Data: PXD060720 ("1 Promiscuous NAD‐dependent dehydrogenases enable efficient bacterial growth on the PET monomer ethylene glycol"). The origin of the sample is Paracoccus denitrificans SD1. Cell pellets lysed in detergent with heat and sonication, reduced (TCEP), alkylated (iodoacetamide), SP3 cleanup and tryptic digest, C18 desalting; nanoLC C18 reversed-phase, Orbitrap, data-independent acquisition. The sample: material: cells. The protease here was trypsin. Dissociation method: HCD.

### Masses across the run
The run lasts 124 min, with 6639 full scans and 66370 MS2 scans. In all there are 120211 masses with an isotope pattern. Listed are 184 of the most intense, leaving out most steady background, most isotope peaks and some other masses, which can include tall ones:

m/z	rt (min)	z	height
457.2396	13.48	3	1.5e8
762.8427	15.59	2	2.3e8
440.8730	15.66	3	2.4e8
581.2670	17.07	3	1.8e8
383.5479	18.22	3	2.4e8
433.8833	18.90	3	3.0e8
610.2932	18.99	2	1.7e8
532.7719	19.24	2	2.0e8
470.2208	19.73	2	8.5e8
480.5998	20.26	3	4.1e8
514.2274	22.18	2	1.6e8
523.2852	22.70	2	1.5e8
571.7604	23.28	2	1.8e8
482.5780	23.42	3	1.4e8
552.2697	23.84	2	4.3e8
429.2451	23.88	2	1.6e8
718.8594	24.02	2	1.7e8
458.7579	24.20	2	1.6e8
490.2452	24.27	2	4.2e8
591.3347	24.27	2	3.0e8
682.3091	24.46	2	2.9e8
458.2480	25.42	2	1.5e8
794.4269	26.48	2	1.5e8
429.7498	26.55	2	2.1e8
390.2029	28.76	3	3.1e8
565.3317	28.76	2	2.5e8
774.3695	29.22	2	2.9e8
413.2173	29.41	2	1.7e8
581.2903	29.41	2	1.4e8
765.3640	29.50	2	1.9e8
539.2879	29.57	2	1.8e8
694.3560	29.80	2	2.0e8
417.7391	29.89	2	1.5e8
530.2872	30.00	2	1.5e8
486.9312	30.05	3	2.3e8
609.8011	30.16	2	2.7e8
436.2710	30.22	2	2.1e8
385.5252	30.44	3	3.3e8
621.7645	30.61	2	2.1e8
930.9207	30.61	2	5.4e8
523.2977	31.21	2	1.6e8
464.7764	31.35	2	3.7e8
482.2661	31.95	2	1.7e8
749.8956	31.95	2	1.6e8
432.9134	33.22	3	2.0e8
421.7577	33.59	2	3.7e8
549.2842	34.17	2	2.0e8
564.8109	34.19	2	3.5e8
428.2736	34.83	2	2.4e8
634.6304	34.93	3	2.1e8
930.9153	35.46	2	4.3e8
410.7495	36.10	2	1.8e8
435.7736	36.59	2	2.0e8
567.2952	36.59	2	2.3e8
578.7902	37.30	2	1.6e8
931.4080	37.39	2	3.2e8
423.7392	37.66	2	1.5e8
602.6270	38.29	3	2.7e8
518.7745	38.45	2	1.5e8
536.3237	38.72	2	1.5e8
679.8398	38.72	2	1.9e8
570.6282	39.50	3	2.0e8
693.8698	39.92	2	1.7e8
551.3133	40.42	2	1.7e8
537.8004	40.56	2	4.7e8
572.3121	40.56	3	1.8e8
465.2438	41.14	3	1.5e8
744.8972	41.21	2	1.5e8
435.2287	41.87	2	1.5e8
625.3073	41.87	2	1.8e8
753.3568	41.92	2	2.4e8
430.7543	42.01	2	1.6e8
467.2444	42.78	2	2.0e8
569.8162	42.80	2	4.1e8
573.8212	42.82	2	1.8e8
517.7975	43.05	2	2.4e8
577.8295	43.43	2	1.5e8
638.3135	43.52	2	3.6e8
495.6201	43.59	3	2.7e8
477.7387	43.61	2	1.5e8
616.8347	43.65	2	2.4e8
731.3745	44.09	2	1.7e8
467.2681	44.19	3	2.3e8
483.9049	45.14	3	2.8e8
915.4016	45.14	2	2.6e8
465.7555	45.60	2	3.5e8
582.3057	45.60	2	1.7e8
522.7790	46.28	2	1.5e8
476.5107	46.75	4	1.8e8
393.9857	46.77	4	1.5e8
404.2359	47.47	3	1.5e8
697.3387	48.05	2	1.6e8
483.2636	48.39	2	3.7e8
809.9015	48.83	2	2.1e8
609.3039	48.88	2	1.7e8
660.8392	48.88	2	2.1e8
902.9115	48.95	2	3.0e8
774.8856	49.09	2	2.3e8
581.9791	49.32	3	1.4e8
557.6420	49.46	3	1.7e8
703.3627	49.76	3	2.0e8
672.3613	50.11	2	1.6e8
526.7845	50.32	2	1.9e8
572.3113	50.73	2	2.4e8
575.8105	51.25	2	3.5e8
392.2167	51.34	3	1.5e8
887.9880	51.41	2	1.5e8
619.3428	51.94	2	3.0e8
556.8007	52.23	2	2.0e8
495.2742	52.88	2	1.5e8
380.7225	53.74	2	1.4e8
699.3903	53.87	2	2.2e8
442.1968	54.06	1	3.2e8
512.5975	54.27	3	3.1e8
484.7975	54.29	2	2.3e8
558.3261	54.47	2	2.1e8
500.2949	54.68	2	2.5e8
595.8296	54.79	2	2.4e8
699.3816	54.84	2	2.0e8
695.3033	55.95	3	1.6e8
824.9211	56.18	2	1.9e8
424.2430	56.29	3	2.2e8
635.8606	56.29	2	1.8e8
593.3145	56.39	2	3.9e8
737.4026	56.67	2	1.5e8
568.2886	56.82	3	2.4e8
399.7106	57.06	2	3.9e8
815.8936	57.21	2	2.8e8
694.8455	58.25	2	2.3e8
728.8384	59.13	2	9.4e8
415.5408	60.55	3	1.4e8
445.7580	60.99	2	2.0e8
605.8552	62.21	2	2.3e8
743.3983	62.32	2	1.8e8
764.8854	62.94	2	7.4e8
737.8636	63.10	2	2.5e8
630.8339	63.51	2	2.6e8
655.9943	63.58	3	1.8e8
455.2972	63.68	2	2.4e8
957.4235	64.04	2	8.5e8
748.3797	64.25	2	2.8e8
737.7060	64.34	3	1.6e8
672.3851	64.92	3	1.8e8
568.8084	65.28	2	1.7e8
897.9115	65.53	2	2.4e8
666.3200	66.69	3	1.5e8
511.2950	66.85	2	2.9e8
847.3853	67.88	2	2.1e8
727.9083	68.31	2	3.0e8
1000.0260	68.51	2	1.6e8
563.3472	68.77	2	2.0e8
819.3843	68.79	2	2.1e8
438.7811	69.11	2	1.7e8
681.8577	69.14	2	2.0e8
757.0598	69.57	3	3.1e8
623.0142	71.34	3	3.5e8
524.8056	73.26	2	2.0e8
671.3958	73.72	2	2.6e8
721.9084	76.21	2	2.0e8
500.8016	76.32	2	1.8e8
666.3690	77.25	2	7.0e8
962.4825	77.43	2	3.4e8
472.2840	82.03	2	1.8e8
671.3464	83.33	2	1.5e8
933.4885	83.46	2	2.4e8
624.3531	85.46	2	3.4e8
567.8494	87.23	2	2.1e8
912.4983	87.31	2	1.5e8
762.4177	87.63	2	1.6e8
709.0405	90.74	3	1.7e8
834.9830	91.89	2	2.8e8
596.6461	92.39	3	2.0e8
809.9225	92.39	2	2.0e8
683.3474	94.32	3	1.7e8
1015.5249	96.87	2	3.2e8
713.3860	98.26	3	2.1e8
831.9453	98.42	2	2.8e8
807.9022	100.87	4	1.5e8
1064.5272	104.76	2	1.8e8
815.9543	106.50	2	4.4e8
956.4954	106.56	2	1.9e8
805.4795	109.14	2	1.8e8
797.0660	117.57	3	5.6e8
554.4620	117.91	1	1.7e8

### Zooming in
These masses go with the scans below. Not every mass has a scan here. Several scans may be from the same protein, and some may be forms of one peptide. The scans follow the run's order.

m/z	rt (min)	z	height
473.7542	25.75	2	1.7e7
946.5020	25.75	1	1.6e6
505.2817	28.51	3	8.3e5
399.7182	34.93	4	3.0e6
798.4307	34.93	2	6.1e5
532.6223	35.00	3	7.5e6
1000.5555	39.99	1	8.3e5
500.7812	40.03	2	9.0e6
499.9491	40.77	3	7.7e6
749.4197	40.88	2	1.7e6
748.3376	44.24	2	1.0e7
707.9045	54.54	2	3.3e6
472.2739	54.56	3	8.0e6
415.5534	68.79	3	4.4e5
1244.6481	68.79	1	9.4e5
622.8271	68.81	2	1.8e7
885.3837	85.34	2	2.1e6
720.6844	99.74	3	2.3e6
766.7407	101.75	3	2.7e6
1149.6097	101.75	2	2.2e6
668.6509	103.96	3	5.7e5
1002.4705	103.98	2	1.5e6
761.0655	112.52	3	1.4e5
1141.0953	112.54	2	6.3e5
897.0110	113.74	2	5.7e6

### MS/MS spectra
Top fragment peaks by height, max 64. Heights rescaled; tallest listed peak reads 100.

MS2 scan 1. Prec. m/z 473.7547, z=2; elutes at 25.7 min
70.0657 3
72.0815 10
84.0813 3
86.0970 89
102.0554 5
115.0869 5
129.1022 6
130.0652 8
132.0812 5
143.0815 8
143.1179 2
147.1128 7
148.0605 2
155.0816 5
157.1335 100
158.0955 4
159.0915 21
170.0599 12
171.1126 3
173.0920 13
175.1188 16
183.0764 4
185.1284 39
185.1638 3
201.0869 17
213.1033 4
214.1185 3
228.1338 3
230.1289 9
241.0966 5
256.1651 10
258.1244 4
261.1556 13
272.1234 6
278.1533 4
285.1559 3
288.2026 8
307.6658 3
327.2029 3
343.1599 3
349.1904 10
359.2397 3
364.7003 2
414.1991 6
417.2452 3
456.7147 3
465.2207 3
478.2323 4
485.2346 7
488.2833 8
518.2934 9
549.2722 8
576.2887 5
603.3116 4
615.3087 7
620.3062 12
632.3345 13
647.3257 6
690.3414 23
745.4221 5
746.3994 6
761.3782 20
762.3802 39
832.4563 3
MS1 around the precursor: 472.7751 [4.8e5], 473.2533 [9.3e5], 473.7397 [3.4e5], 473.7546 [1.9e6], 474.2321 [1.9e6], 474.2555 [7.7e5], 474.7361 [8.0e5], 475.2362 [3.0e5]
Matched peaks:
y1 147.11
y2 278.15
y3 349.19
y4 478.23
y5 549.27
y6 620.31
y8 762.38
b2 185.13
b3 256.17
b4 327.20
y1-18 129.10
a2 157.13
int(AA-28) 115.09
int(AA) 143.08
int(AE-28) 173.09
int(AE-18) 183.08
int(AE) 201.09
int(AAA) 214.12
int(AAE) 272.12
int(AAAA) 285.16
int(AAAE) 343.16
imm. K-17 84.08
imm. L/I 86.10
imm. E 102.06
Candidate: AIAAAAEAMK, 0.99
Further peaks fit a co-eluting peptide: WASDEAIR/2 at m/z 474.23, with y1 175.12, b2 258.12, y2 288.20, y3 359.24, y4 488.28, y5 603.31, y6 690.34, y7 761.38

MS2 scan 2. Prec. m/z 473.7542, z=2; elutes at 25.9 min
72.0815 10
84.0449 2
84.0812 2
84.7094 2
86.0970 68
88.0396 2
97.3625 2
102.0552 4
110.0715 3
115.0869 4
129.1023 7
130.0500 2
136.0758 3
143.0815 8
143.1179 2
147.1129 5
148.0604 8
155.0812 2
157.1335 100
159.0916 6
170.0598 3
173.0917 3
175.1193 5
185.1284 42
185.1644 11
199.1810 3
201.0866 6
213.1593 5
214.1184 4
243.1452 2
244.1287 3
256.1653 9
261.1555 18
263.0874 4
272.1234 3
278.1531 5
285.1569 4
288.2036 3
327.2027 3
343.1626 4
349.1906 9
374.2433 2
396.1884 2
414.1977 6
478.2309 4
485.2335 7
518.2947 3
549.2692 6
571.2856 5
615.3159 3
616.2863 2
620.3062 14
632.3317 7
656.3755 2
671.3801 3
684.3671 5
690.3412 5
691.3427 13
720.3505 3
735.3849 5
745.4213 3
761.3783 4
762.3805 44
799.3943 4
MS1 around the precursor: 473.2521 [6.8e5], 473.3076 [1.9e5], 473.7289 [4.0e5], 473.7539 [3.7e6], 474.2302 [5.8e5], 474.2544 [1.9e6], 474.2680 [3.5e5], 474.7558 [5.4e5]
Same precursor as scan 1 and at about the same time. Shared peaks include that scan's b4, y1, y2, y3, y4, y5, y6 and y8.
Matched peaks:
y1 147.11
y2 278.15
y3 349.19
y4 478.23
y5 549.27
y6 620.31
y7 691.34
y8 762.38
b2 185.13
b3 256.17
b4 327.20
y1-18 129.10
a2 157.13
int(AA-28) 115.09
int(AA) 143.08
int(AE-28) 173.09
int(AE) 201.09
int(AAA) 214.12
int(AAE) 272.12
int(AAAA) 285.16
int(AAAE) 343.16
imm. E-18 84.04
imm. K-17 84.08
imm. L/I 86.10
imm. E 102.06
Candidate: AIAAAAEAMK, 0.99

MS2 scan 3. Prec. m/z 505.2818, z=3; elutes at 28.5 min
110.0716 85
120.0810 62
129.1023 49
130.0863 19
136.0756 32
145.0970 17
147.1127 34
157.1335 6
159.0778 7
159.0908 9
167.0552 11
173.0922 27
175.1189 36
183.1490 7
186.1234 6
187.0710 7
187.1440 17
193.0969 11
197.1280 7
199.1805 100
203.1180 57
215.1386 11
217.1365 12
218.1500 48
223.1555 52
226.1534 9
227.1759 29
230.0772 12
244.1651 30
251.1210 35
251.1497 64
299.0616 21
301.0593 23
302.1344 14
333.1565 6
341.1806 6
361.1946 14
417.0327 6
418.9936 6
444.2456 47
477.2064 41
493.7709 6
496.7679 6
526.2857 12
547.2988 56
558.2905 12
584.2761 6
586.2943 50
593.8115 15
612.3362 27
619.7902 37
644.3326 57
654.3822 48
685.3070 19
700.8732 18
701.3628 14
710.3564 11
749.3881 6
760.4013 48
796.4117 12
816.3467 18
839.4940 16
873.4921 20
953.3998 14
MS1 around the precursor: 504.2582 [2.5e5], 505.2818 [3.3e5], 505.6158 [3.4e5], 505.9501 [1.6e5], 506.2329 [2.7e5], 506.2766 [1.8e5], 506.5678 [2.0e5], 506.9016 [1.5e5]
Matched peaks:
y1 147.11
y2 218.15
y4 444.25
y6 654.38
y8 839.49
y9(2+) 493.77
y10(2+) 558.29
y11(2+) 593.81
y12(2+) 644.33
y13(2+) 700.87
b2 227.18
y1-18 129.10
y1-17 130.09
y12-64(2+) 612.34
a2 199.18
int(TAE) 302.13
int(M[Oxidation]GK) 333.16
Candidate: ILTAEM[Oxidation]GKPLPEAK, 0.99

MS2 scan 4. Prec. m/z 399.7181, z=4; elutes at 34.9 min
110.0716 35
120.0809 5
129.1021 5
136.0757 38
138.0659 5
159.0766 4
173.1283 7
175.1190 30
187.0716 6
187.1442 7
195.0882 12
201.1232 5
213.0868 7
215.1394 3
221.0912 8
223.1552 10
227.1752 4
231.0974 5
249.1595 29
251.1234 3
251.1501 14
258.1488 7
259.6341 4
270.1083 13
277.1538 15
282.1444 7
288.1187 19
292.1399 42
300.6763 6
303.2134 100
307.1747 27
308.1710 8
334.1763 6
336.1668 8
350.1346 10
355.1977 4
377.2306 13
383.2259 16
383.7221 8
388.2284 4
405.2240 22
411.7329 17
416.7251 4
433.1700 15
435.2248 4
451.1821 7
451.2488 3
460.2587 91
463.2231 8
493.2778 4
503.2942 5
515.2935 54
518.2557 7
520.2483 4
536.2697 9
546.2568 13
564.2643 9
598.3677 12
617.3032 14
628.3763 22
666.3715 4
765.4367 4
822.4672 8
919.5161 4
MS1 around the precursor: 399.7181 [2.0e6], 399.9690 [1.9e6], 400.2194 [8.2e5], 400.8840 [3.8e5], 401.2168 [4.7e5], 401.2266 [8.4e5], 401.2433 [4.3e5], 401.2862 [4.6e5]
Matched peaks:
y1 175.12
y2 303.21
y4 515.29
y4(2+) 258.15
y5 628.38
y6 765.44
y6(2+) 383.23
y7 822.47
y7(2+) 411.73
y8 919.52
y8(2+) 460.26
y8(3+) 307.17
b2 277.15
b3 334.18
b4 463.22
b5 564.26
y8-18(2+) 451.25
b5-18 546.26
a2 249.16
a4 435.22
a5 536.27
int(GE-28) 159.08
int(GE) 187.07
int(TI-28) 187.14
int(GH) 195.09
int(PD) 213.09
int(TI) 215.14
int(YG) 221.09
int(HL-28) 223.16
int(ET) 231.10
int(HL) 251.15
int(GET-18) 270.11
int(GET) 288.12
int(PGH) 292.14
int(GHL) 308.17
int(YGE) 350.13
int(IPGH) 405.22
int(YGET) 451.18
int(PGHLPD) 617.30
imm. H 110.07
imm. Y 136.08
Candidate: IYGETIPGHLPDKR, 0.99

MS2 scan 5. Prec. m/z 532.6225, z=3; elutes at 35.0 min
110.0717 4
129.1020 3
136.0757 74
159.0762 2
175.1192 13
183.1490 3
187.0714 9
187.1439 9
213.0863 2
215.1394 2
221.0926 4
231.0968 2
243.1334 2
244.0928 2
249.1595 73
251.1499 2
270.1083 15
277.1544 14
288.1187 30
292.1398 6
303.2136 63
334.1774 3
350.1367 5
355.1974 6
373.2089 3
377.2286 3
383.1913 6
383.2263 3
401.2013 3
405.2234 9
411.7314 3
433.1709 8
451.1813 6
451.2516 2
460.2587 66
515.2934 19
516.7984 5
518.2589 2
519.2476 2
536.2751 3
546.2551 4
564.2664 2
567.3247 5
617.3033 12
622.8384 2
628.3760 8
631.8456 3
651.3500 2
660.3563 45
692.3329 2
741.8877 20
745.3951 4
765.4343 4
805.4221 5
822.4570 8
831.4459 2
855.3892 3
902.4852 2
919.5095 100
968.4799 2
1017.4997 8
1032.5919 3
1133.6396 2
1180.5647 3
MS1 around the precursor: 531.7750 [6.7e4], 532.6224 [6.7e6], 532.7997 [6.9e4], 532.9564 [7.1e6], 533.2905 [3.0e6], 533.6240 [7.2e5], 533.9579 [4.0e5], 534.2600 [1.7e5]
Same neutral mass as scan 4, in a different charge state and at about the same time. Recurring here: that scan's y2, y4, y5, y6, y7, y7(2+), y8 and y8(2+).
Matched peaks:
y1 175.12
y2 303.21
y4 515.29
y5 628.38
y6 765.43
y7 822.46
y7(2+) 411.73
y8 919.51
y8(2+) 460.26
y9 1032.59
y9(2+) 516.80
y10 1133.64
y10(2+) 567.32
y11(2+) 631.85
y12(2+) 660.36
y13(2+) 741.89
b2 277.15
b3 334.18
b5 564.27
b9 968.48
y8-17 902.49
y8-18(2+) 451.25
y11-18(2+) 622.84
y12-18(2+) 651.35
b5-18 546.26
a2 249.16
int(GE-28) 159.08
int(GE) 187.07
int(TI-28) 187.14
int(PD) 213.09
int(TI) 215.14
int(YG) 221.09
int(ET) 231.10
int(HL) 251.15
int(GET-18) 270.11
int(GET) 288.12
int(PGH) 292.14
int(YGE) 350.14
int(GETI) 401.20
int(IPGH) 405.22
int(YGET) 451.18
int(PGHLPD) 617.30
imm. H 110.07
imm. Y 136.08
Candidate: IYGETIPGHLPDKR, 0.99

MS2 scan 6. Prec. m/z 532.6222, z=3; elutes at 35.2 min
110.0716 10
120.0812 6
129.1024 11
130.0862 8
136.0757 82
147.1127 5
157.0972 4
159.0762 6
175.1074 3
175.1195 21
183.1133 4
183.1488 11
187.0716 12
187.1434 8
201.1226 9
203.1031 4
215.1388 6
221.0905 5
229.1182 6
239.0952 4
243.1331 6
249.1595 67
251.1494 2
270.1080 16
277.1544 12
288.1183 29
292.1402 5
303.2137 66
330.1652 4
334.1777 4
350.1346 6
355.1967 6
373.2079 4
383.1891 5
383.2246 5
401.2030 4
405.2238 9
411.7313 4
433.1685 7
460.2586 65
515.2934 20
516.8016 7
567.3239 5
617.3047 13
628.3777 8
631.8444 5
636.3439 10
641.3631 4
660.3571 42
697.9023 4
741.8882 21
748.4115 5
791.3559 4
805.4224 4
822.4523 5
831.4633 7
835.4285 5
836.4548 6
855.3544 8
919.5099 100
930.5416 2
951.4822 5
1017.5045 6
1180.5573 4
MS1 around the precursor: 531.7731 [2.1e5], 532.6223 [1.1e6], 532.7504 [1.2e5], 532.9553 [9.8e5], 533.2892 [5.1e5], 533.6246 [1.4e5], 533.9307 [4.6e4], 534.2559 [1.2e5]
The same precursor as scan 5 and at about the same time. The peaks in common include that scan's y7(2+), y8, y8(2+), y9(2+), y10(2+), y11(2+), y12(2+) and y13(2+).
Matched peaks:
y1 175.12
y2 303.21
y4 515.29
y5 628.38
y6(2+) 383.22
y7 822.45
y7(2+) 411.73
y8 919.51
y8(2+) 460.26
y9(2+) 516.80
y10(2+) 567.32
y11(2+) 631.84
y12(2+) 660.36
y13(2+) 741.89
b2 277.15
b3 334.18
y6-17 748.41
a2 249.16
int(GE-28) 159.08
int(GE) 187.07
int(TI-28) 187.14
int(TI) 215.14
int(YG) 221.09
int(HL) 251.15
int(GET-18) 270.11
int(GET) 288.12
int(PGH) 292.14
int(YGE) 350.13
int(GETI) 401.20
int(IPGH) 405.22
int(PGHLPD) 617.30
imm. H 110.07
imm. Y 136.08
Candidate: IYGETIPGHLPDKR, 0.99

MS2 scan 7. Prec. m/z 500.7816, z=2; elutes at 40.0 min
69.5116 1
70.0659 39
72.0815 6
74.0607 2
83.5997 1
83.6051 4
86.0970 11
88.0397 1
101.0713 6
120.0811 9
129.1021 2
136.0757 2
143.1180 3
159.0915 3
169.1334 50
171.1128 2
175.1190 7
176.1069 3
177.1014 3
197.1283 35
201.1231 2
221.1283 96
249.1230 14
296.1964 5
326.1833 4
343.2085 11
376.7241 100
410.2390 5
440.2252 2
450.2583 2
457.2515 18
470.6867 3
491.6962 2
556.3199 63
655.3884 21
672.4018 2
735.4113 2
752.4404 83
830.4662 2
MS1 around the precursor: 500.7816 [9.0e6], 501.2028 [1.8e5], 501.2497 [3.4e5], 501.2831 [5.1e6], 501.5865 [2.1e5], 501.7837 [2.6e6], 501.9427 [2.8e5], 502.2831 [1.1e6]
Matched peaks:
y1 175.12
y3 343.21
y4 457.25
y5 556.32
y6 655.39
y7 752.44
y7(2+) 376.72
y8(2+) 450.26
b2 249.12
y3-17 326.18
y4-17 440.23
y7-17 735.41
a1 74.06
a2 221.13
int(PV-28) 169.13
int(PV) 197.13
int(PVV) 296.20
int(PVVN) 410.24
imm. P 70.07
imm. V 72.08
imm. F 120.08
Candidate: TFPVVNPAR, 0.99

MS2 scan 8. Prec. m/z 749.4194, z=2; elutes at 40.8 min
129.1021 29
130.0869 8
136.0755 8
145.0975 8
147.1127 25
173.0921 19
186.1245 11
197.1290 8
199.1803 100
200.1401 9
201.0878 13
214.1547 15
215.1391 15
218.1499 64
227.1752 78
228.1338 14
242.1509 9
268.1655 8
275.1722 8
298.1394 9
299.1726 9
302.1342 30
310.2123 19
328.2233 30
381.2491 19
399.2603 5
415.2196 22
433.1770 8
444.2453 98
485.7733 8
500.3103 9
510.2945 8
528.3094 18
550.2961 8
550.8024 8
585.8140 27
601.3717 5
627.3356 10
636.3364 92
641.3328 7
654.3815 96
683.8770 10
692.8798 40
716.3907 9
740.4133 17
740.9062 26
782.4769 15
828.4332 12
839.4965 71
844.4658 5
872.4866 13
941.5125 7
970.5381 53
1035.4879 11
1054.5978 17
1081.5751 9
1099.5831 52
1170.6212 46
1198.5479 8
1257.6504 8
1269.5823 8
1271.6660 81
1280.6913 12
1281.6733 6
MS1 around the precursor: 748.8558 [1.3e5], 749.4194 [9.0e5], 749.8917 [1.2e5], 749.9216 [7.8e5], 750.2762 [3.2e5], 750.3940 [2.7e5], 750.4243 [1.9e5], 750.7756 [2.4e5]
Against scan 3, the neutral mass is about 16.00 Da lighter. The peaks in common include scan 3's b2, y1, y2, y4, y6 and y8. Shifted by that mass, divided by the ion's charge: scan 3's y9(2+) to 485.77, y10(2+) to 550.30, y11(2+) to 585.81, y12(2+) to 636.34, y13(2+) to 692.88.
Matched peaks:
y1 147.11
y2 218.15
y4 444.25
y6 654.38
y7 782.48
y8 839.50
y9 970.54
y9(2+) 485.77
y10 1099.58
y10(2+) 550.30
y11 1170.62
y11(2+) 585.81
y12 1271.67
y12(2+) 636.34
y13(2+) 692.88
b2 227.18
b3 328.22
b4 399.26
b8 844.47
b9 941.51
b10 1054.60
b12 1280.69
y1-18 129.10
y1-17 130.09
y2-18 200.14
y10-18 1081.58
y12-18(2+) 627.34
y13-18(2+) 683.88
b3-18 310.21
b4-18 381.25
b5-18 510.29
b6-18 641.33
a2 199.18
prec-18(2+) 740.41
prec-17(2+) 740.91
int(TA-28) 145.10
int(TA) 173.09
int(GK) 186.12
int(LT-18) 197.13
int(AE) 201.09
int(LT) 215.14
int(PEA) 298.14
int(TAE) 302.13
int(LTAE) 415.22
int(TAEM) 433.18
y10(2+) isotope 550.80
Candidate: ILTAEMGKPLPEAK, 0.99

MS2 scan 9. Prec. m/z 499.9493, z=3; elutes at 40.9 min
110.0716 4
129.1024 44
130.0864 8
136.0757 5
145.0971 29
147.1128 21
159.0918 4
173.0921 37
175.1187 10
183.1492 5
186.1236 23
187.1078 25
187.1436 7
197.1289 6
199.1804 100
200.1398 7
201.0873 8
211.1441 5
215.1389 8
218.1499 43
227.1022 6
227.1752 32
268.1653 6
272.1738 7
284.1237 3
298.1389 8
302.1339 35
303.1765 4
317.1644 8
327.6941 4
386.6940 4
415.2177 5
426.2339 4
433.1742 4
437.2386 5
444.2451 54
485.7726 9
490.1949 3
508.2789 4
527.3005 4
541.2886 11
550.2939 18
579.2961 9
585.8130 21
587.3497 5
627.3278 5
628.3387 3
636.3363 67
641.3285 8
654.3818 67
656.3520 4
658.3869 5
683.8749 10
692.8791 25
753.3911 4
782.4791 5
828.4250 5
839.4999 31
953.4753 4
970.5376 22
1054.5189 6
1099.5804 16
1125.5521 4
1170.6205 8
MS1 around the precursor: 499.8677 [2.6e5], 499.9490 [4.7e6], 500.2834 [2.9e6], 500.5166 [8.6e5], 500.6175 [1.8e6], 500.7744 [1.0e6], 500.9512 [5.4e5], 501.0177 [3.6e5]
Same neutral mass as scan 8, at another charge and at about the same time. Shared peaks include that scan's y9, y9(2+), y10, y10(2+), y11, y11(2+), y12(2+) and y13(2+).
Matched peaks:
y1 147.11
y2 218.15
y4 444.25
y6 654.38
y6(2+) 327.69
y7 782.48
y8 839.50
y9 970.54
y9(2+) 485.77
y10 1099.58
y10(2+) 550.29
y11 1170.62
y11(2+) 585.81
y12(2+) 636.34
y13(2+) 692.88
b2 227.18
y1-18 129.10
y1-17 130.09
y2-18 200.14
y4-18 426.23
y10-18(2+) 541.29
y12-18(2+) 627.33
y13-18(2+) 683.87
b6-18 641.33
a2 199.18
int(TA-28) 145.10
int(TA) 173.09
int(PL-28) 183.15
int(GK) 186.12
int(LT-28) 187.14
int(LT-18) 197.13
int(AE) 201.09
int(PL) 211.14
int(LT) 215.14
int(PE) 227.10
int(TAE-18) 284.12
int(PEA) 298.14
int(TAE) 302.13
int(MGK) 317.16
int(LTAE) 415.22
int(TAEM) 433.17
int(PLPE) 437.24
int(PLPEA) 508.28
Candidate: ILTAEMGKPLPEAK, 0.99

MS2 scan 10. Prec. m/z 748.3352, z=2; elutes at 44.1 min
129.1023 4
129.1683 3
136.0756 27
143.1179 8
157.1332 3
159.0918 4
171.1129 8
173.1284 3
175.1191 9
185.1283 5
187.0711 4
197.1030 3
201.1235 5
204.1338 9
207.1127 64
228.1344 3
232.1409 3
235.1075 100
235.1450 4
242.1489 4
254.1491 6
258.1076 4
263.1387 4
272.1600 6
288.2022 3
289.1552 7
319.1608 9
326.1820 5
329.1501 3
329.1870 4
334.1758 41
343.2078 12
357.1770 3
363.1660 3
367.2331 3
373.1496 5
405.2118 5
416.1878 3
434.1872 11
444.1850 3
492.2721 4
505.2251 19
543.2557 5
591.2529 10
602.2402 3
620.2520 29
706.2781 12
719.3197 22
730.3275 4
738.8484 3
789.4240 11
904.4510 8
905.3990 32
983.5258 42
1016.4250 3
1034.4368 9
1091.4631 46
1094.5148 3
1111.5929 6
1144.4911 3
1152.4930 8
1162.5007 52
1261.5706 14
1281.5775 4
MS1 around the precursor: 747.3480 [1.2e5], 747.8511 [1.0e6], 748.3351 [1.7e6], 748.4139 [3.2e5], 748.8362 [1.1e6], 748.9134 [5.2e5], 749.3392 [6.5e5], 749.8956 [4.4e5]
Matched peaks:
y2 204.13
y3 319.16
y4 434.19
y5 505.23
y6 620.25
y7 719.32
y8 905.40
y9 1034.44
y10 1091.46
y11 1162.50
y12 1261.57
b2 235.11
b3 334.18
b4 405.21
y1-18 129.10
y6-18 602.24
y9-18 1016.43
y11-18 1144.49
a2 207.11
int(VA-28) 143.12
int(VA) 171.11
int(GE) 187.07
int(VAG) 228.13
int(YV-28) 235.15
int(AGE) 258.11
int(YV) 263.14
int(VAGE) 357.18
int(GEW) 373.15
int(AGEW) 444.19
imm. Y 136.08
imm. W 159.09
Candidate: AYVAGEWVDADDGK, 0.99

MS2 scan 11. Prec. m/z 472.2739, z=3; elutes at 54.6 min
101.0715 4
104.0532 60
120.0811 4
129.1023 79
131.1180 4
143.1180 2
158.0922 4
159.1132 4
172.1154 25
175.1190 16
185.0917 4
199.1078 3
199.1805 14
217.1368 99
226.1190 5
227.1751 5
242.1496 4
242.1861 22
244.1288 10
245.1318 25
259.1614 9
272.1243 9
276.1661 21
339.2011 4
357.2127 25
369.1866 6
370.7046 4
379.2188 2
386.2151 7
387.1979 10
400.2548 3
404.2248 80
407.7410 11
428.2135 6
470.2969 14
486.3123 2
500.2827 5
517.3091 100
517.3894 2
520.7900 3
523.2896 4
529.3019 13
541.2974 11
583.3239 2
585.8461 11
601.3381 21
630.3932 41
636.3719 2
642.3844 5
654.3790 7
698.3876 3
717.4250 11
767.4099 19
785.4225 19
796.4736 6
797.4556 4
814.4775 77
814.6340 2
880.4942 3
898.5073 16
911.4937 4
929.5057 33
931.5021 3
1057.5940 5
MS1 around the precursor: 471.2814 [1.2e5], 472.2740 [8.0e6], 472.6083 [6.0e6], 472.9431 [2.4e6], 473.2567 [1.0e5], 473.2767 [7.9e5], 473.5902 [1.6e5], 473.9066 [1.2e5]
Matched peaks:
y1 175.12
y2 276.17
y3 404.22
y4 517.31
y4(2+) 259.16
y5 630.39
y6 717.43
y7 814.48
y7(2+) 407.74
y8 929.51
y9 1057.59
y9(2+) 529.30
y10(2+) 585.85
y11(2+) 642.38
b2 245.13
b4 486.31
b5 601.34
b6 698.39
b7 785.42
b8 898.51
y1-17 158.09
y3-18 386.22
y3-17 387.20
y4-17 500.28
y7-18 796.47
y7-17 797.46
y8-18 911.49
y9-17(2+) 520.79
b5-18 583.32
b7-18 767.41
b8-18 880.49
a2 217.14
int(PS) 185.09
int(LL-28) 199.18
int(LL) 227.18
int(LQ) 242.15
int(LK) 242.19
int(KD) 244.13
int(LKD) 357.21
int(KDPS) 428.21
int(LLKD) 470.30
imm. Q 101.07
imm. M 104.05
Candidate: MLLKDPSLLQTR, 0.99

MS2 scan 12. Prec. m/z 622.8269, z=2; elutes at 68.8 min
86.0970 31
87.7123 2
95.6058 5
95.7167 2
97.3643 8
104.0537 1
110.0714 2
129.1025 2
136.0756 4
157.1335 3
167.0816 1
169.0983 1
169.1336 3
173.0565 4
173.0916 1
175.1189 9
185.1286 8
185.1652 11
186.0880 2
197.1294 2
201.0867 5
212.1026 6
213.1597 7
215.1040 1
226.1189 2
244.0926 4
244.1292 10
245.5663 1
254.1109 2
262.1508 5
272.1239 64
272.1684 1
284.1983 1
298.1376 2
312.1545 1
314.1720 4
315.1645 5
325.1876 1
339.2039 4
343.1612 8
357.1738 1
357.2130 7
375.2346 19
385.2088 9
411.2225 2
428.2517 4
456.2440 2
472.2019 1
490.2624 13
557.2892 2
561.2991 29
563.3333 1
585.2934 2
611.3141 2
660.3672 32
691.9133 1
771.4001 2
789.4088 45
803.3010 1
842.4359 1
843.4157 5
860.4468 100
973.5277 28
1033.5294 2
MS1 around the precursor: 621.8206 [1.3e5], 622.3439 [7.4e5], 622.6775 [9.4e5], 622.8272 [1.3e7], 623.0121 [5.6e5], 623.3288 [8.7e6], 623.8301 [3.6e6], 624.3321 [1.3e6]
Matched peaks:
y1 175.12
y2 262.15
y3 375.23
y4 490.26
y5 561.30
y6 660.37
y7 789.41
y8 860.45
y9 973.53
b2 173.06
b3 272.12
b4 385.21
b5 456.24
b6 585.29
y7-18 771.40
y8-18 842.44
y8-17 843.42
b3-18 254.11
a3 244.13
a4 357.21
a5 428.25
a6 557.29
int(IA-28) 157.13
int(AE-28) 173.09
int(IA) 185.13
int(VI-28) 185.17
int(AE) 201.09
int(VI) 213.16
int(DV) 215.10
int(VIA) 284.20
int(IAE) 314.17
imm. L/I 86.10
Candidate: GDVIAEVADLSR, 0.99

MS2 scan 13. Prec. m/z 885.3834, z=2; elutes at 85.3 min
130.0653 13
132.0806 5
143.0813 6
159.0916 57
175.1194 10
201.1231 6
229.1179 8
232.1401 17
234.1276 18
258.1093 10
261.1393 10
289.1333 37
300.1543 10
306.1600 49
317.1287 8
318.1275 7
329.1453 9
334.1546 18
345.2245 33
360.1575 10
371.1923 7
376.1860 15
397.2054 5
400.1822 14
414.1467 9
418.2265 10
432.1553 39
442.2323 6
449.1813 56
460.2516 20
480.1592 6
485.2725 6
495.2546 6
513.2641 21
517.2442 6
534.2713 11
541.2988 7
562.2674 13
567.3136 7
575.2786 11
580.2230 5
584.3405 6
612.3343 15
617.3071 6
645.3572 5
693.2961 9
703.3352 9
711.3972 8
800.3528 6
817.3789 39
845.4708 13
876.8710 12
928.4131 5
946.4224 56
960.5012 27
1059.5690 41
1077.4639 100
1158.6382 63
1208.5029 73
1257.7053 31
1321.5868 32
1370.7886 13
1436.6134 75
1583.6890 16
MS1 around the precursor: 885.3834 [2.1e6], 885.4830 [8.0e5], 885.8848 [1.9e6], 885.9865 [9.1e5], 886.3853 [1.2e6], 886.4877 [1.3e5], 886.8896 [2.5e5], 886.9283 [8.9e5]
Matched peaks:
y1 175.12
y2 232.14
y3 345.22
y4 460.25
y5 575.28
y6 703.34
y7 817.38
y8 946.42
y9 1077.46
y10 1208.50
y11 1321.59
y12 1436.61
y13 1583.69
b2 334.15
b3 449.18
b4 562.27
y7-17 800.35
y8-18 928.41
a2 306.16
a4 534.27
prec-17(2+) 876.87
int(DL-28) 201.12
int(DL) 229.12
int(DLM) 360.16
int(FDL) 376.19
imm. W 159.09
Candidate: WFDLMMENQDDLGR, 0.99
Further peaks fit a co-eluting peptide: AAAGELVVVDSLNIAEAK/2 at m/z 885.49, with b2 143.08, b5 400.18, y4 418.23, b6 513.26, b7 612.33, y6 645.36, y8 845.47, y9 960.50, y10 1059.57, y11 1158.64, y12 1257.71, y13 1370.79

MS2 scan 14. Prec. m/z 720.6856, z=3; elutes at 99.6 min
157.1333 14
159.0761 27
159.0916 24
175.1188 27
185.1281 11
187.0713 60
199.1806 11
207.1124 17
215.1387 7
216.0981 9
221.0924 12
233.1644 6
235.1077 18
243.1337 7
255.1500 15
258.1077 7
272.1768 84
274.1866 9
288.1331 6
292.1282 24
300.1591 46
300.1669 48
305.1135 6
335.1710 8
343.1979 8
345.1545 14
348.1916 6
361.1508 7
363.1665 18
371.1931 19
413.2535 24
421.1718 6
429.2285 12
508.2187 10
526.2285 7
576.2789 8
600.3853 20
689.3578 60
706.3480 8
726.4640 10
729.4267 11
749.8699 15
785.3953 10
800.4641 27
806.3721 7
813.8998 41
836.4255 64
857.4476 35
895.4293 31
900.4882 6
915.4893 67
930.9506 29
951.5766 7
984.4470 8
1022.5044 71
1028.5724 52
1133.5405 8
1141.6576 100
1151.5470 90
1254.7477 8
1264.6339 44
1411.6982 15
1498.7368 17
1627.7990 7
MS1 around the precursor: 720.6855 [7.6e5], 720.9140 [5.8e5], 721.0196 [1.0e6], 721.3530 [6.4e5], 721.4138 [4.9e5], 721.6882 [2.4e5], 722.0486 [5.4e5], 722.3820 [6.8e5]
Matched peaks:
y1 175.12
y6 689.36
y7 836.43
y8 1022.50
y9 1151.55
y9(2+) 576.28
y10 1264.63
y11 1411.70
y11(2+) 706.35
y12 1498.74
y12(2+) 749.87
y13(2+) 785.40
y14(2+) 813.90
y15(2+) 895.43
y16(2+) 930.95
b2 187.07
b3 300.16
b4 371.19
y9-18 1133.54
a2 159.08
a4 343.20
int(IA-28) 157.13
int(IA) 185.13
int(AY-28) 207.11
int(EI-28) 215.14
int(GAS) 216.10
int(YG) 221.09
int(AY) 235.11
int(EI) 243.13
int(AYG) 292.13
int(IAY) 348.19
int(AYGA) 363.17
imm. W 159.09
Candidate: GEIAYGASFIEWFGEEAKR, 0.99
Further peaks fit a co-eluting peptide: WILIDAEGVVLGR/2 at m/z 720.91, with b3 413.25, y6 600.39, y7 729.43, y8 800.46, y9 915.49, y10 1028.57, y11 1141.66, y12 1254.75

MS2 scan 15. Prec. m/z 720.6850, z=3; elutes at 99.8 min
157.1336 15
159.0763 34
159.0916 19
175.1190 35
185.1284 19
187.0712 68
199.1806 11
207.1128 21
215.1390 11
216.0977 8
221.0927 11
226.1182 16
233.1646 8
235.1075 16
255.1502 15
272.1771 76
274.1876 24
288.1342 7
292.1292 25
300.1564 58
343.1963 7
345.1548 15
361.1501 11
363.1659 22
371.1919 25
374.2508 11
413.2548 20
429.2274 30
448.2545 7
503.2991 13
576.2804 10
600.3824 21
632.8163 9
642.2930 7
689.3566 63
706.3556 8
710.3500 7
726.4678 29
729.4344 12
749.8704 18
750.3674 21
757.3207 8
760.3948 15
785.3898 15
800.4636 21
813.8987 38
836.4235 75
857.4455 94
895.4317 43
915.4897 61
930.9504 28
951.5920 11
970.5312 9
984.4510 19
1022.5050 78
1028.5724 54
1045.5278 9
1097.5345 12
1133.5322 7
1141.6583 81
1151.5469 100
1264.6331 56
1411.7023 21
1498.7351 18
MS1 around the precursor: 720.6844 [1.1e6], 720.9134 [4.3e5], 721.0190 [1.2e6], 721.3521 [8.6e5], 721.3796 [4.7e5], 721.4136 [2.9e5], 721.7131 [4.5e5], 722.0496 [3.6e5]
The same precursor as scan 14 and at about the same time. Shared peaks include that scan's y11, y11(2+), y12, y12(2+), y13(2+), y14(2+), y15(2+) and y16(2+).
Matched peaks:
y1 175.12
y3 374.25
y4 503.30
y6 689.36
y7 836.42
y8 1022.51
y9 1151.55
y9(2+) 576.28
y10 1264.63
y10(2+) 632.82
y11 1411.70
y11(2+) 706.36
y12 1498.74
y12(2+) 749.87
y13(2+) 785.39
y14(2+) 813.90
y15(2+) 895.43
y16(2+) 930.95
b2 187.07
b3 300.16
b4 371.19
y9-18 1133.53
a2 159.08
a4 343.20
int(IA-28) 157.13
int(IA) 185.13
int(AY-28) 207.11
int(GAS) 216.10
int(YG) 221.09
int(AY) 235.11
int(AYG) 292.13
int(AYGA) 363.17
imm. W 159.09
y12(2+) isotope 750.37
Candidate: GEIAYGASFIEWFGEEAKR, 0.99

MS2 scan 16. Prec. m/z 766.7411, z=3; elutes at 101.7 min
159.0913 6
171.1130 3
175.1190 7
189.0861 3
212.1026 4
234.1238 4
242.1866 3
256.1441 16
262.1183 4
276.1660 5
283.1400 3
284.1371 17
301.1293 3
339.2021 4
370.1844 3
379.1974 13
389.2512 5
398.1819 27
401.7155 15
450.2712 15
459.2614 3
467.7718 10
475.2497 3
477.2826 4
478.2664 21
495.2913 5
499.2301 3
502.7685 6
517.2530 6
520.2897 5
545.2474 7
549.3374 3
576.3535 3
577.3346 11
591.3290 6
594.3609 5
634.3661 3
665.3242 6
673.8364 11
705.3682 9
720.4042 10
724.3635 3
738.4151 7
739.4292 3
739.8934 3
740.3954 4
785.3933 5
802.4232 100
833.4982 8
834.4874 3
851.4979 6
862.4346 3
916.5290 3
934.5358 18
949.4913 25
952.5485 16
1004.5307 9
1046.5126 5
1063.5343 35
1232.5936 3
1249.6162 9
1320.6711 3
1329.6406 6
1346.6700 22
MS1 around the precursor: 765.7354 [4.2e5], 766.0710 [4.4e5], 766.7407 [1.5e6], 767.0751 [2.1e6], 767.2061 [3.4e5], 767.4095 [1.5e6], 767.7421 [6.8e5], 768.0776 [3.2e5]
Matched peaks:
y1 175.12
y2 276.17
y3 389.25
y4 520.29
y5 591.33
y6 705.37
y7 802.42
y7(2+) 401.72
y8 949.49
y8(2+) 475.25
y9 1063.53
y10 1249.62
y11 1346.67
y11(2+) 673.84
y12(2+) 724.36
b3 339.20
b5 495.29
b6 594.36
b8 738.42
b9 851.50
b10 952.55
y7-17 785.39
y9-17 1046.51
y10-17 1232.59
y11-17 1329.64
y11-17(2+) 665.32
b4-17 379.20
b5-18 477.28
b5-17 478.27
b6-18 576.35
b6-17 577.33
b8-18 720.40
b10-18 934.54
int(IG) 171.11
int(PN) 212.10
int(NF-28) 234.12
int(PW-28) 256.14
int(NF) 262.12
int(PNA) 283.14
int(PW) 284.14
int(WN) 301.13
int(PWN) 398.18
int(TPWN) 499.23
int(PWNF) 545.25
imm. W 159.09
Candidate: QPIGVVGSITPWNFPNAMITR, 0.99

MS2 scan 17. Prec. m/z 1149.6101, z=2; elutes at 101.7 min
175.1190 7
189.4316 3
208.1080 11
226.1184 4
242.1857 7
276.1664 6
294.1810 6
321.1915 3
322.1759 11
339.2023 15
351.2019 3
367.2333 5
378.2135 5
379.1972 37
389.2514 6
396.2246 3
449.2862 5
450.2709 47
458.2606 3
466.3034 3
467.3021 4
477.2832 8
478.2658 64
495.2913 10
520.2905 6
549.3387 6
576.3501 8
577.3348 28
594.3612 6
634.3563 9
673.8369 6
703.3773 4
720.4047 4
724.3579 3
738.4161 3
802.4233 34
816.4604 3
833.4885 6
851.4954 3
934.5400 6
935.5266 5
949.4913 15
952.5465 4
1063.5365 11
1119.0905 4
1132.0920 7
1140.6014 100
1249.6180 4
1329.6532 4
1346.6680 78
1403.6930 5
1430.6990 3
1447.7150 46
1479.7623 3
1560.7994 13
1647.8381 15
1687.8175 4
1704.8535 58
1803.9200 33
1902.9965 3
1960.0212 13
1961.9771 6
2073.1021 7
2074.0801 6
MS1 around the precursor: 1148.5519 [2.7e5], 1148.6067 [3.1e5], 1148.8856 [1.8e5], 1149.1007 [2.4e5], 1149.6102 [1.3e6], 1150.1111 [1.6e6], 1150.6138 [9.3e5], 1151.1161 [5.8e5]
Same neutral mass as scan 16, at another charge and at about the same time. Shared peaks include scan 16's y4, y7, y8, y9, y10, y11, y11(2+) and y12(2+).
Matched peaks:
y1 175.12
y2 276.17
y3 389.25
y4 520.29
y7 802.42
y8 949.49
y9 1063.54
y10 1249.62
y11 1346.67
y11(2+) 673.84
y12 1447.72
y12(2+) 724.36
y13 1560.80
y14 1647.84
y15 1704.85
y16 1803.92
y17 1903.00
y18 1960.02
y19 2073.10
b2 226.12
b3 339.20
b4 396.22
b5 495.29
b6 594.36
b8 738.42
b9 851.50
b10 952.55
y11-17 1329.65
y12-17 1430.70
y15-17 1687.82
b2-18 208.11
b3-18 321.19
b3-17 322.18
b4-18 378.21
b4-17 379.20
b5-18 477.28
b5-17 478.27
b6-18 576.35
b6-17 577.33
b7-17 634.36
b8-18 720.40
b9-18 833.49
b10-18 934.54
b10-17 935.53
b14-17 1479.76
prec-18(2+) 1140.60
int(PIGV) 367.23
int(PIGVV) 466.30
Candidate: QPIGVVGSITPWNFPNAMITR, 0.99

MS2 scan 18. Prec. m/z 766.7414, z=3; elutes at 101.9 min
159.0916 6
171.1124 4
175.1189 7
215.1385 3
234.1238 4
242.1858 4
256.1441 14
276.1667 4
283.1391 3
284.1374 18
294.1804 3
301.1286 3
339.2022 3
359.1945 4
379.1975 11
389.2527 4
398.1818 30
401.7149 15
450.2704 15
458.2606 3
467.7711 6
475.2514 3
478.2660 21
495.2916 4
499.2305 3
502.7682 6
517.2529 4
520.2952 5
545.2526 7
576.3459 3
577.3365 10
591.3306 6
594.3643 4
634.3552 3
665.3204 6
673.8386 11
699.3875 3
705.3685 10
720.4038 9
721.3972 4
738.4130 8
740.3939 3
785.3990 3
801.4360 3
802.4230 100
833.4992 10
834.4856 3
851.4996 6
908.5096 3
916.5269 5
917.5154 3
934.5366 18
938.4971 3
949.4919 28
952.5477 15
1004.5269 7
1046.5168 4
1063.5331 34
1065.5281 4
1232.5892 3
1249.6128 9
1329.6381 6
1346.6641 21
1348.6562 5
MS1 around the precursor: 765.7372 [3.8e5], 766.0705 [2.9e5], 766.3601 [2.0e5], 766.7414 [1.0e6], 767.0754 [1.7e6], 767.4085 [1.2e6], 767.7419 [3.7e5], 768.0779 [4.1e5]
The same precursor as scan 16 and at about the same time. Recurring here: scan 16's y7, y7(2+), y8, y8(2+), y9, y10, y11 and y11(2+).
Matched peaks:
y1 175.12
y2 276.17
y3 389.25
y4 520.30
y5 591.33
y6 705.37
y7 802.42
y7(2+) 401.71
y8 949.49
y8(2+) 475.25
y9 1063.53
y10 1249.61
y11 1346.66
y11(2+) 673.84
b3 339.20
b5 495.29
b6 594.36
b8 738.41
b9 851.50
b10 952.55
y7-17 785.40
y9-17 1046.52
y10-17 1232.59
y11-17 1329.64
y11-17(2+) 665.32
b4-17 379.20
b5-17 478.27
b6-18 576.35
b6-17 577.34
b7-17 634.36
b8-18 720.40
b10-18 934.54
int(IG) 171.11
int(IT) 215.14
int(PW-28) 256.14
int(PNA) 283.14
int(PW) 284.14
int(WN) 301.13
int(GSIT) 359.19
int(PWN) 398.18
int(TPWN) 499.23
int(PWNF) 545.25
imm. W 159.09
Candidate: QPIGVVGSITPWNFPNAMITR, 0.99

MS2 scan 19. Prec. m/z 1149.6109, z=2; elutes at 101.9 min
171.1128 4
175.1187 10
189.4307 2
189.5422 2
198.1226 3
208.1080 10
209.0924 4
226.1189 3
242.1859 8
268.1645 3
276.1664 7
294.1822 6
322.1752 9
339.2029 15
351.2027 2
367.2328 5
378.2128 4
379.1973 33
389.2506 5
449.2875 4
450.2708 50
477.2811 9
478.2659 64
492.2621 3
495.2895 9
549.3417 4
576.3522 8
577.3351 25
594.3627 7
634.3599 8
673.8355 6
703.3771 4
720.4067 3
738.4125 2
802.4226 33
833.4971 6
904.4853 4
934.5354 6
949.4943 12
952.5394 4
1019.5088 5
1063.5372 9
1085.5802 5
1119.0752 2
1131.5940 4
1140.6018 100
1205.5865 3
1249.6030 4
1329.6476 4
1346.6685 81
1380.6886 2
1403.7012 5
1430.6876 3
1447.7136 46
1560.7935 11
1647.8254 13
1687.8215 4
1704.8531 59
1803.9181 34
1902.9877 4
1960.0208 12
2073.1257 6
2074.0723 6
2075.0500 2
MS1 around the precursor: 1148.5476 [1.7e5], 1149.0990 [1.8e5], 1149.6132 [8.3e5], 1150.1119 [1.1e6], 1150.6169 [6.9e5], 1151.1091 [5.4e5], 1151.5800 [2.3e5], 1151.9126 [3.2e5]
Same precursor as scan 17 and at about the same time. Shared peaks include scan 17's y11(2+), y12, y13, y14, y15, y16, y17 and y18.
Matched peaks:
y1 175.12
y2 276.17
y3 389.25
y7 802.42
y8 949.49
y9 1063.54
y10 1249.60
y11 1346.67
y11(2+) 673.84
y12 1447.71
y13 1560.79
y14 1647.83
y15 1704.85
y16 1803.92
y17 1902.99
y18 1960.02
y20(2+) 1085.58
b2 226.12
b3 339.20
b5 495.29
b6 594.36
b8 738.41
b10 952.54
y11-17 1329.65
y12-17 1430.69
y15-17 1687.82
b2-18 208.11
b2-17 209.09
b3-17 322.18
b4-18 378.21
b4-17 379.20
b5-18 477.28
b5-17 478.27
b6-18 576.35
b6-17 577.34
b7-17 634.36
b8-18 720.41
b9-18 833.50
b10-18 934.54
a2 198.12
prec-18(2+) 1140.60
int(IG) 171.11
int(PIG) 268.16
int(PIGV) 367.23
Candidate: QPIGVVGSITPWNFPNAMITR, 0.99

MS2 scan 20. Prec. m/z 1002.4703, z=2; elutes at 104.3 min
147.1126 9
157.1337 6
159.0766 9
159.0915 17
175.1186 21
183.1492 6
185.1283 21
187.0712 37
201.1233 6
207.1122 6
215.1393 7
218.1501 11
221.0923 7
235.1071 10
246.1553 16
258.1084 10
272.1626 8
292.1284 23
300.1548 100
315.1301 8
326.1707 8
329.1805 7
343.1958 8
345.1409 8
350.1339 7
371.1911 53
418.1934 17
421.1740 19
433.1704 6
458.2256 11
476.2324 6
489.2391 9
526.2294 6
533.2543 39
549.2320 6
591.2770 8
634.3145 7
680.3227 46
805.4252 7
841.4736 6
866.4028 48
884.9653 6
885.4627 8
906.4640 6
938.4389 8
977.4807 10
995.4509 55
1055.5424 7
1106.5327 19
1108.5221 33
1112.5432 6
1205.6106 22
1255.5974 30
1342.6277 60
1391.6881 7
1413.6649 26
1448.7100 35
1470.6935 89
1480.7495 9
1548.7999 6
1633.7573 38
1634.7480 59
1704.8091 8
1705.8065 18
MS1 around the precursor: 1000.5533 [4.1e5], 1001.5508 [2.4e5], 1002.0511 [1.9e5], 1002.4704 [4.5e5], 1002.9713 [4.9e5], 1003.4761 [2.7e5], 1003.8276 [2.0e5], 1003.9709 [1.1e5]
Relative to scan 15, this peptide measures about 156.11 Da lighter. Shared peaks include scan 15's b2, b3 and b4. Shifted by that mass: scan 15's y3 to 218.15 (y2 here), y6 to 533.25 (y5 here), y7 to 680.32 (y6 here), y8 to 866.40 (y7 here), y9 to 995.45 (y8 here).
Matched peaks:
y1 147.11
y2 218.15
y4 476.23
y5 533.25
y6 680.32
y7 866.40
y8 995.45
y9 1108.52
y10 1255.60
y11 1342.63
y12 1413.66
y13 1470.69
y14 1633.76
b2 187.07
b3 300.15
b4 371.19
b6 591.28
y2-17 201.12
y3-18 329.18
y4-18 458.23
a2 159.08
a3 272.16
a4 343.20
int(IA-28) 157.13
int(IA) 185.13
int(AY-28) 207.11
int(YG) 221.09
int(AY) 235.11
int(AYG) 292.13
imm. W 159.09
y14 isotope 1634.75
Candidate: GEIAYGASFIEWFGEEAK, 0.99
Further peaks fit a co-eluting peptide: TNELVGWVEATSPLFDAR/2 at m/z 1003.00, with y1 175.12, y2 246.16, b3 345.14, y8 906.46, y11 1205.61, y12 1391.69, y13 1448.71

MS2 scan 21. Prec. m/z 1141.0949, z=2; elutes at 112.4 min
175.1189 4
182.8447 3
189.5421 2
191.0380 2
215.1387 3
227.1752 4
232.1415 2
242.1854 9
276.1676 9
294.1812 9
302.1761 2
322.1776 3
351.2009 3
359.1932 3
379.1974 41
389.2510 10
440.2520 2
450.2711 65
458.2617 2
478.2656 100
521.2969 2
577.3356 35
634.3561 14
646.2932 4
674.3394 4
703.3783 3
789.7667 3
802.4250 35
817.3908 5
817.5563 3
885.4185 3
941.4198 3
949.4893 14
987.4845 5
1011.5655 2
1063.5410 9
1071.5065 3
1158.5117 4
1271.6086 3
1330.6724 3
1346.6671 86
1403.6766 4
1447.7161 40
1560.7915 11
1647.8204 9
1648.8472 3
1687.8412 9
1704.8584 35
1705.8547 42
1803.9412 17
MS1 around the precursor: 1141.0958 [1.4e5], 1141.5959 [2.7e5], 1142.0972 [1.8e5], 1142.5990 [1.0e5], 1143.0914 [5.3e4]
Against scan 16, the neutral mass is about 17.03 Da lighter. The peaks in common include scan 16's y1, y2, y3, y7, y8, y9 and y11. Moved by the same mass: scan 16's b3 to 322.18, b5 to 478.27, b6 to 577.34.
Matched peaks:
y1 175.12
y2 276.17
y3 389.25
y7 802.43
y8 949.49
y9 1063.54
y11 1346.67
y12 1447.72
y13 1560.79
y14 1647.82
y15 1704.86
y16 1803.94
b3 322.18
b4 379.20
b5 478.27
b6 577.34
b7 634.36
y15-17 1687.84
b8-18 703.38
a3 294.18
a4 351.20
a5 450.27
int(IT) 215.14
int(GSIT) 359.19
y15 isotope 1705.85
Candidate: [Gln->pyro-Glu]-QPIGVVGSITPWNFPNAMITR, 0.99

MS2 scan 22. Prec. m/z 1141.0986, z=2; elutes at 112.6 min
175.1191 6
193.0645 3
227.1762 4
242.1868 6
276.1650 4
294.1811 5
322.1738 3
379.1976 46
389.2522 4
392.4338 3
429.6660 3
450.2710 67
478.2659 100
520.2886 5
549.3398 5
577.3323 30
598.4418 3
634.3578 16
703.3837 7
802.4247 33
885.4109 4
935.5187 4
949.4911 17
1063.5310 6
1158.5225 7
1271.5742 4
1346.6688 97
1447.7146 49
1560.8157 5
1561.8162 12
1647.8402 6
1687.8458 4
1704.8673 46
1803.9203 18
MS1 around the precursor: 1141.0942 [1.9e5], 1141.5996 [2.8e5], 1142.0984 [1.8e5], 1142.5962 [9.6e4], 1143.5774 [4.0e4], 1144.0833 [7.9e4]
Same precursor as scan 21 and at about the same time. The peaks in common include scan 21's y8, y9, y11, y12, y13, y14, y15 and y16.
Matched peaks:
y1 175.12
y2 276.17
y3 389.25
y4 520.29
y7 802.42
y8 949.49
y9 1063.53
y11 1346.67
y12 1447.71
y13 1560.82
y14 1647.84
y15 1704.87
y16 1803.92
b3 322.17
b4 379.20
b5 478.27
b6 577.33
b7 634.36
b10 935.52
y15-17 1687.85
b8-18 703.38
a3 294.18
a5 450.27
a6 549.34
Candidate: [Gln->pyro-Glu]-QPIGVVGSITPWNFPNAMITR, 0.90

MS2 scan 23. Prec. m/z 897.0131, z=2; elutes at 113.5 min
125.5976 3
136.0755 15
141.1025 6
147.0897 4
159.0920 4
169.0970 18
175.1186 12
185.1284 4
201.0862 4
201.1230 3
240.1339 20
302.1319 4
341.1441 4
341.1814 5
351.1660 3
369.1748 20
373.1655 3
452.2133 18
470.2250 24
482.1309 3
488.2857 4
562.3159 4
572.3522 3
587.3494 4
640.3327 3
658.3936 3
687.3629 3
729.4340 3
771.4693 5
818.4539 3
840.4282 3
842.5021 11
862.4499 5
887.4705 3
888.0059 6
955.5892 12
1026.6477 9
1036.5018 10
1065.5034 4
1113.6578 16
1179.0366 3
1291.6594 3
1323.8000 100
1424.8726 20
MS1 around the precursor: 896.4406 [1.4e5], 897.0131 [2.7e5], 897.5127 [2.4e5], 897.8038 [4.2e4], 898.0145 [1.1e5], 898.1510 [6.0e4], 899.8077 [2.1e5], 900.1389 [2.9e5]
Matched peaks:
y1 175.12
y4 488.29
y5 587.35
y6 658.39
y7 771.47
y8 842.50
y9 955.59
y11 1113.66
y13 1323.80
b2 169.10
b3 240.13
b4 369.17
b5 470.23
b4-18 351.17
b5-18 452.21
a2 141.10
a4 341.18
prec-18(2+) 888.01
int(AL) 185.13
int(AE) 201.09
int(LS) 201.12
int(AET) 302.13
Candidate: PAAETPLSALALAVLAER, 0.99

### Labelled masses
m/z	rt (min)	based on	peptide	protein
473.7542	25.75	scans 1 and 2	AIAAAAEAMK	Succinate semialdehyde dehydrogenase (A1B4A5)
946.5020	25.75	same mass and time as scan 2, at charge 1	AIAAAAEAMK	Succinate semialdehyde dehydrogenase (A1B4A5)
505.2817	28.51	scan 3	ILTAEM[Oxidation]GKPLPEAK	Succinate semialdehyde dehydrogenase (A1B4A5)
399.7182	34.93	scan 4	IYGETIPGHLPDKR	Succinate semialdehyde dehydrogenase (A1B4A5)
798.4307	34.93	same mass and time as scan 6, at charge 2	IYGETIPGHLPDKR	Succinate semialdehyde dehydrogenase (A1B4A5)
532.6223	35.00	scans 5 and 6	IYGETIPGHLPDKR	Succinate semialdehyde dehydrogenase (A1B4A5)
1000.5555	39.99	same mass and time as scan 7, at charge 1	TFPVVNPAR	Succinate semialdehyde dehydrogenase (A1B4A5)
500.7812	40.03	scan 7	TFPVVNPAR	Succinate semialdehyde dehydrogenase (A1B4A5)
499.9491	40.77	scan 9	ILTAEMGKPLPEAK	Succinate semialdehyde dehydrogenase (A1B4A5)
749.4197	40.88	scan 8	ILTAEMGKPLPEAK	Succinate semialdehyde dehydrogenase (A1B4A5)
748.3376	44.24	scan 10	AYVAGEWVDADDGK	Succinate semialdehyde dehydrogenase (A1B4A5)
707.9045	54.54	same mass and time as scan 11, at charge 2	MLLKDPSLLQTR	Succinate semialdehyde dehydrogenase (A1B4A5)
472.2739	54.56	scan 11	MLLKDPSLLQTR	Succinate semialdehyde dehydrogenase (A1B4A5)
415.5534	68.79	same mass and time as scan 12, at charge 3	GDVIAEVADLSR	Succinate semialdehyde dehydrogenase (A1B4A5)
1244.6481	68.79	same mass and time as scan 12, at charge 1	GDVIAEVADLSR	Succinate semialdehyde dehydrogenase (A1B4A5)
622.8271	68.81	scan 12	GDVIAEVADLSR	Succinate semialdehyde dehydrogenase (A1B4A5)
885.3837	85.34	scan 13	WFDLMMENQDDLGR	Succinate semialdehyde dehydrogenase (A1B4A5)
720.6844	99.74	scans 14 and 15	GEIAYGASFIEWFGEEAKR	Succinate semialdehyde dehydrogenase (A1B4A5)
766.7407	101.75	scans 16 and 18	QPIGVVGSITPWNFPNAMITR	Succinate semialdehyde dehydrogenase (A1B4A5)
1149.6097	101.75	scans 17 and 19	QPIGVVGSITPWNFPNAMITR	Succinate semialdehyde dehydrogenase (A1B4A5)
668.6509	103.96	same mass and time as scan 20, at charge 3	GEIAYGASFIEWFGEEAK	Succinate semialdehyde dehydrogenase (A1B4A5)
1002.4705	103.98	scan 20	GEIAYGASFIEWFGEEAK	Succinate semialdehyde dehydrogenase (A1B4A5)
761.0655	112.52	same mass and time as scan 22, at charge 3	[Gln->pyro-Glu]-QPIGVVGSITPWNFPNAMITR	Succinate semialdehyde dehydrogenase (A1B4A5)
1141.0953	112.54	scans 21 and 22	[Gln->pyro-Glu]-QPIGVVGSITPWNFPNAMITR	Succinate semialdehyde dehydrogenase (A1B4A5)
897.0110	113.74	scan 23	PAAETPLSALALAVLAER	Succinate semialdehyde dehydrogenase (A1B4A5)

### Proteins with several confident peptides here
- Scans 1, 2, 3, 4, 5, 6, 7, 8, 9, 10, 11, 12, 13, 14, 15, 16, 17, 18, 19, 20, 21, 22 and 23: 12 peptides of Succinate semialdehyde dehydrogenase (Pden_2257, A1B4A5). These scans cover residues 10-56, 62-71, 88-148, 154-174 and 190-207 of its 490 residues.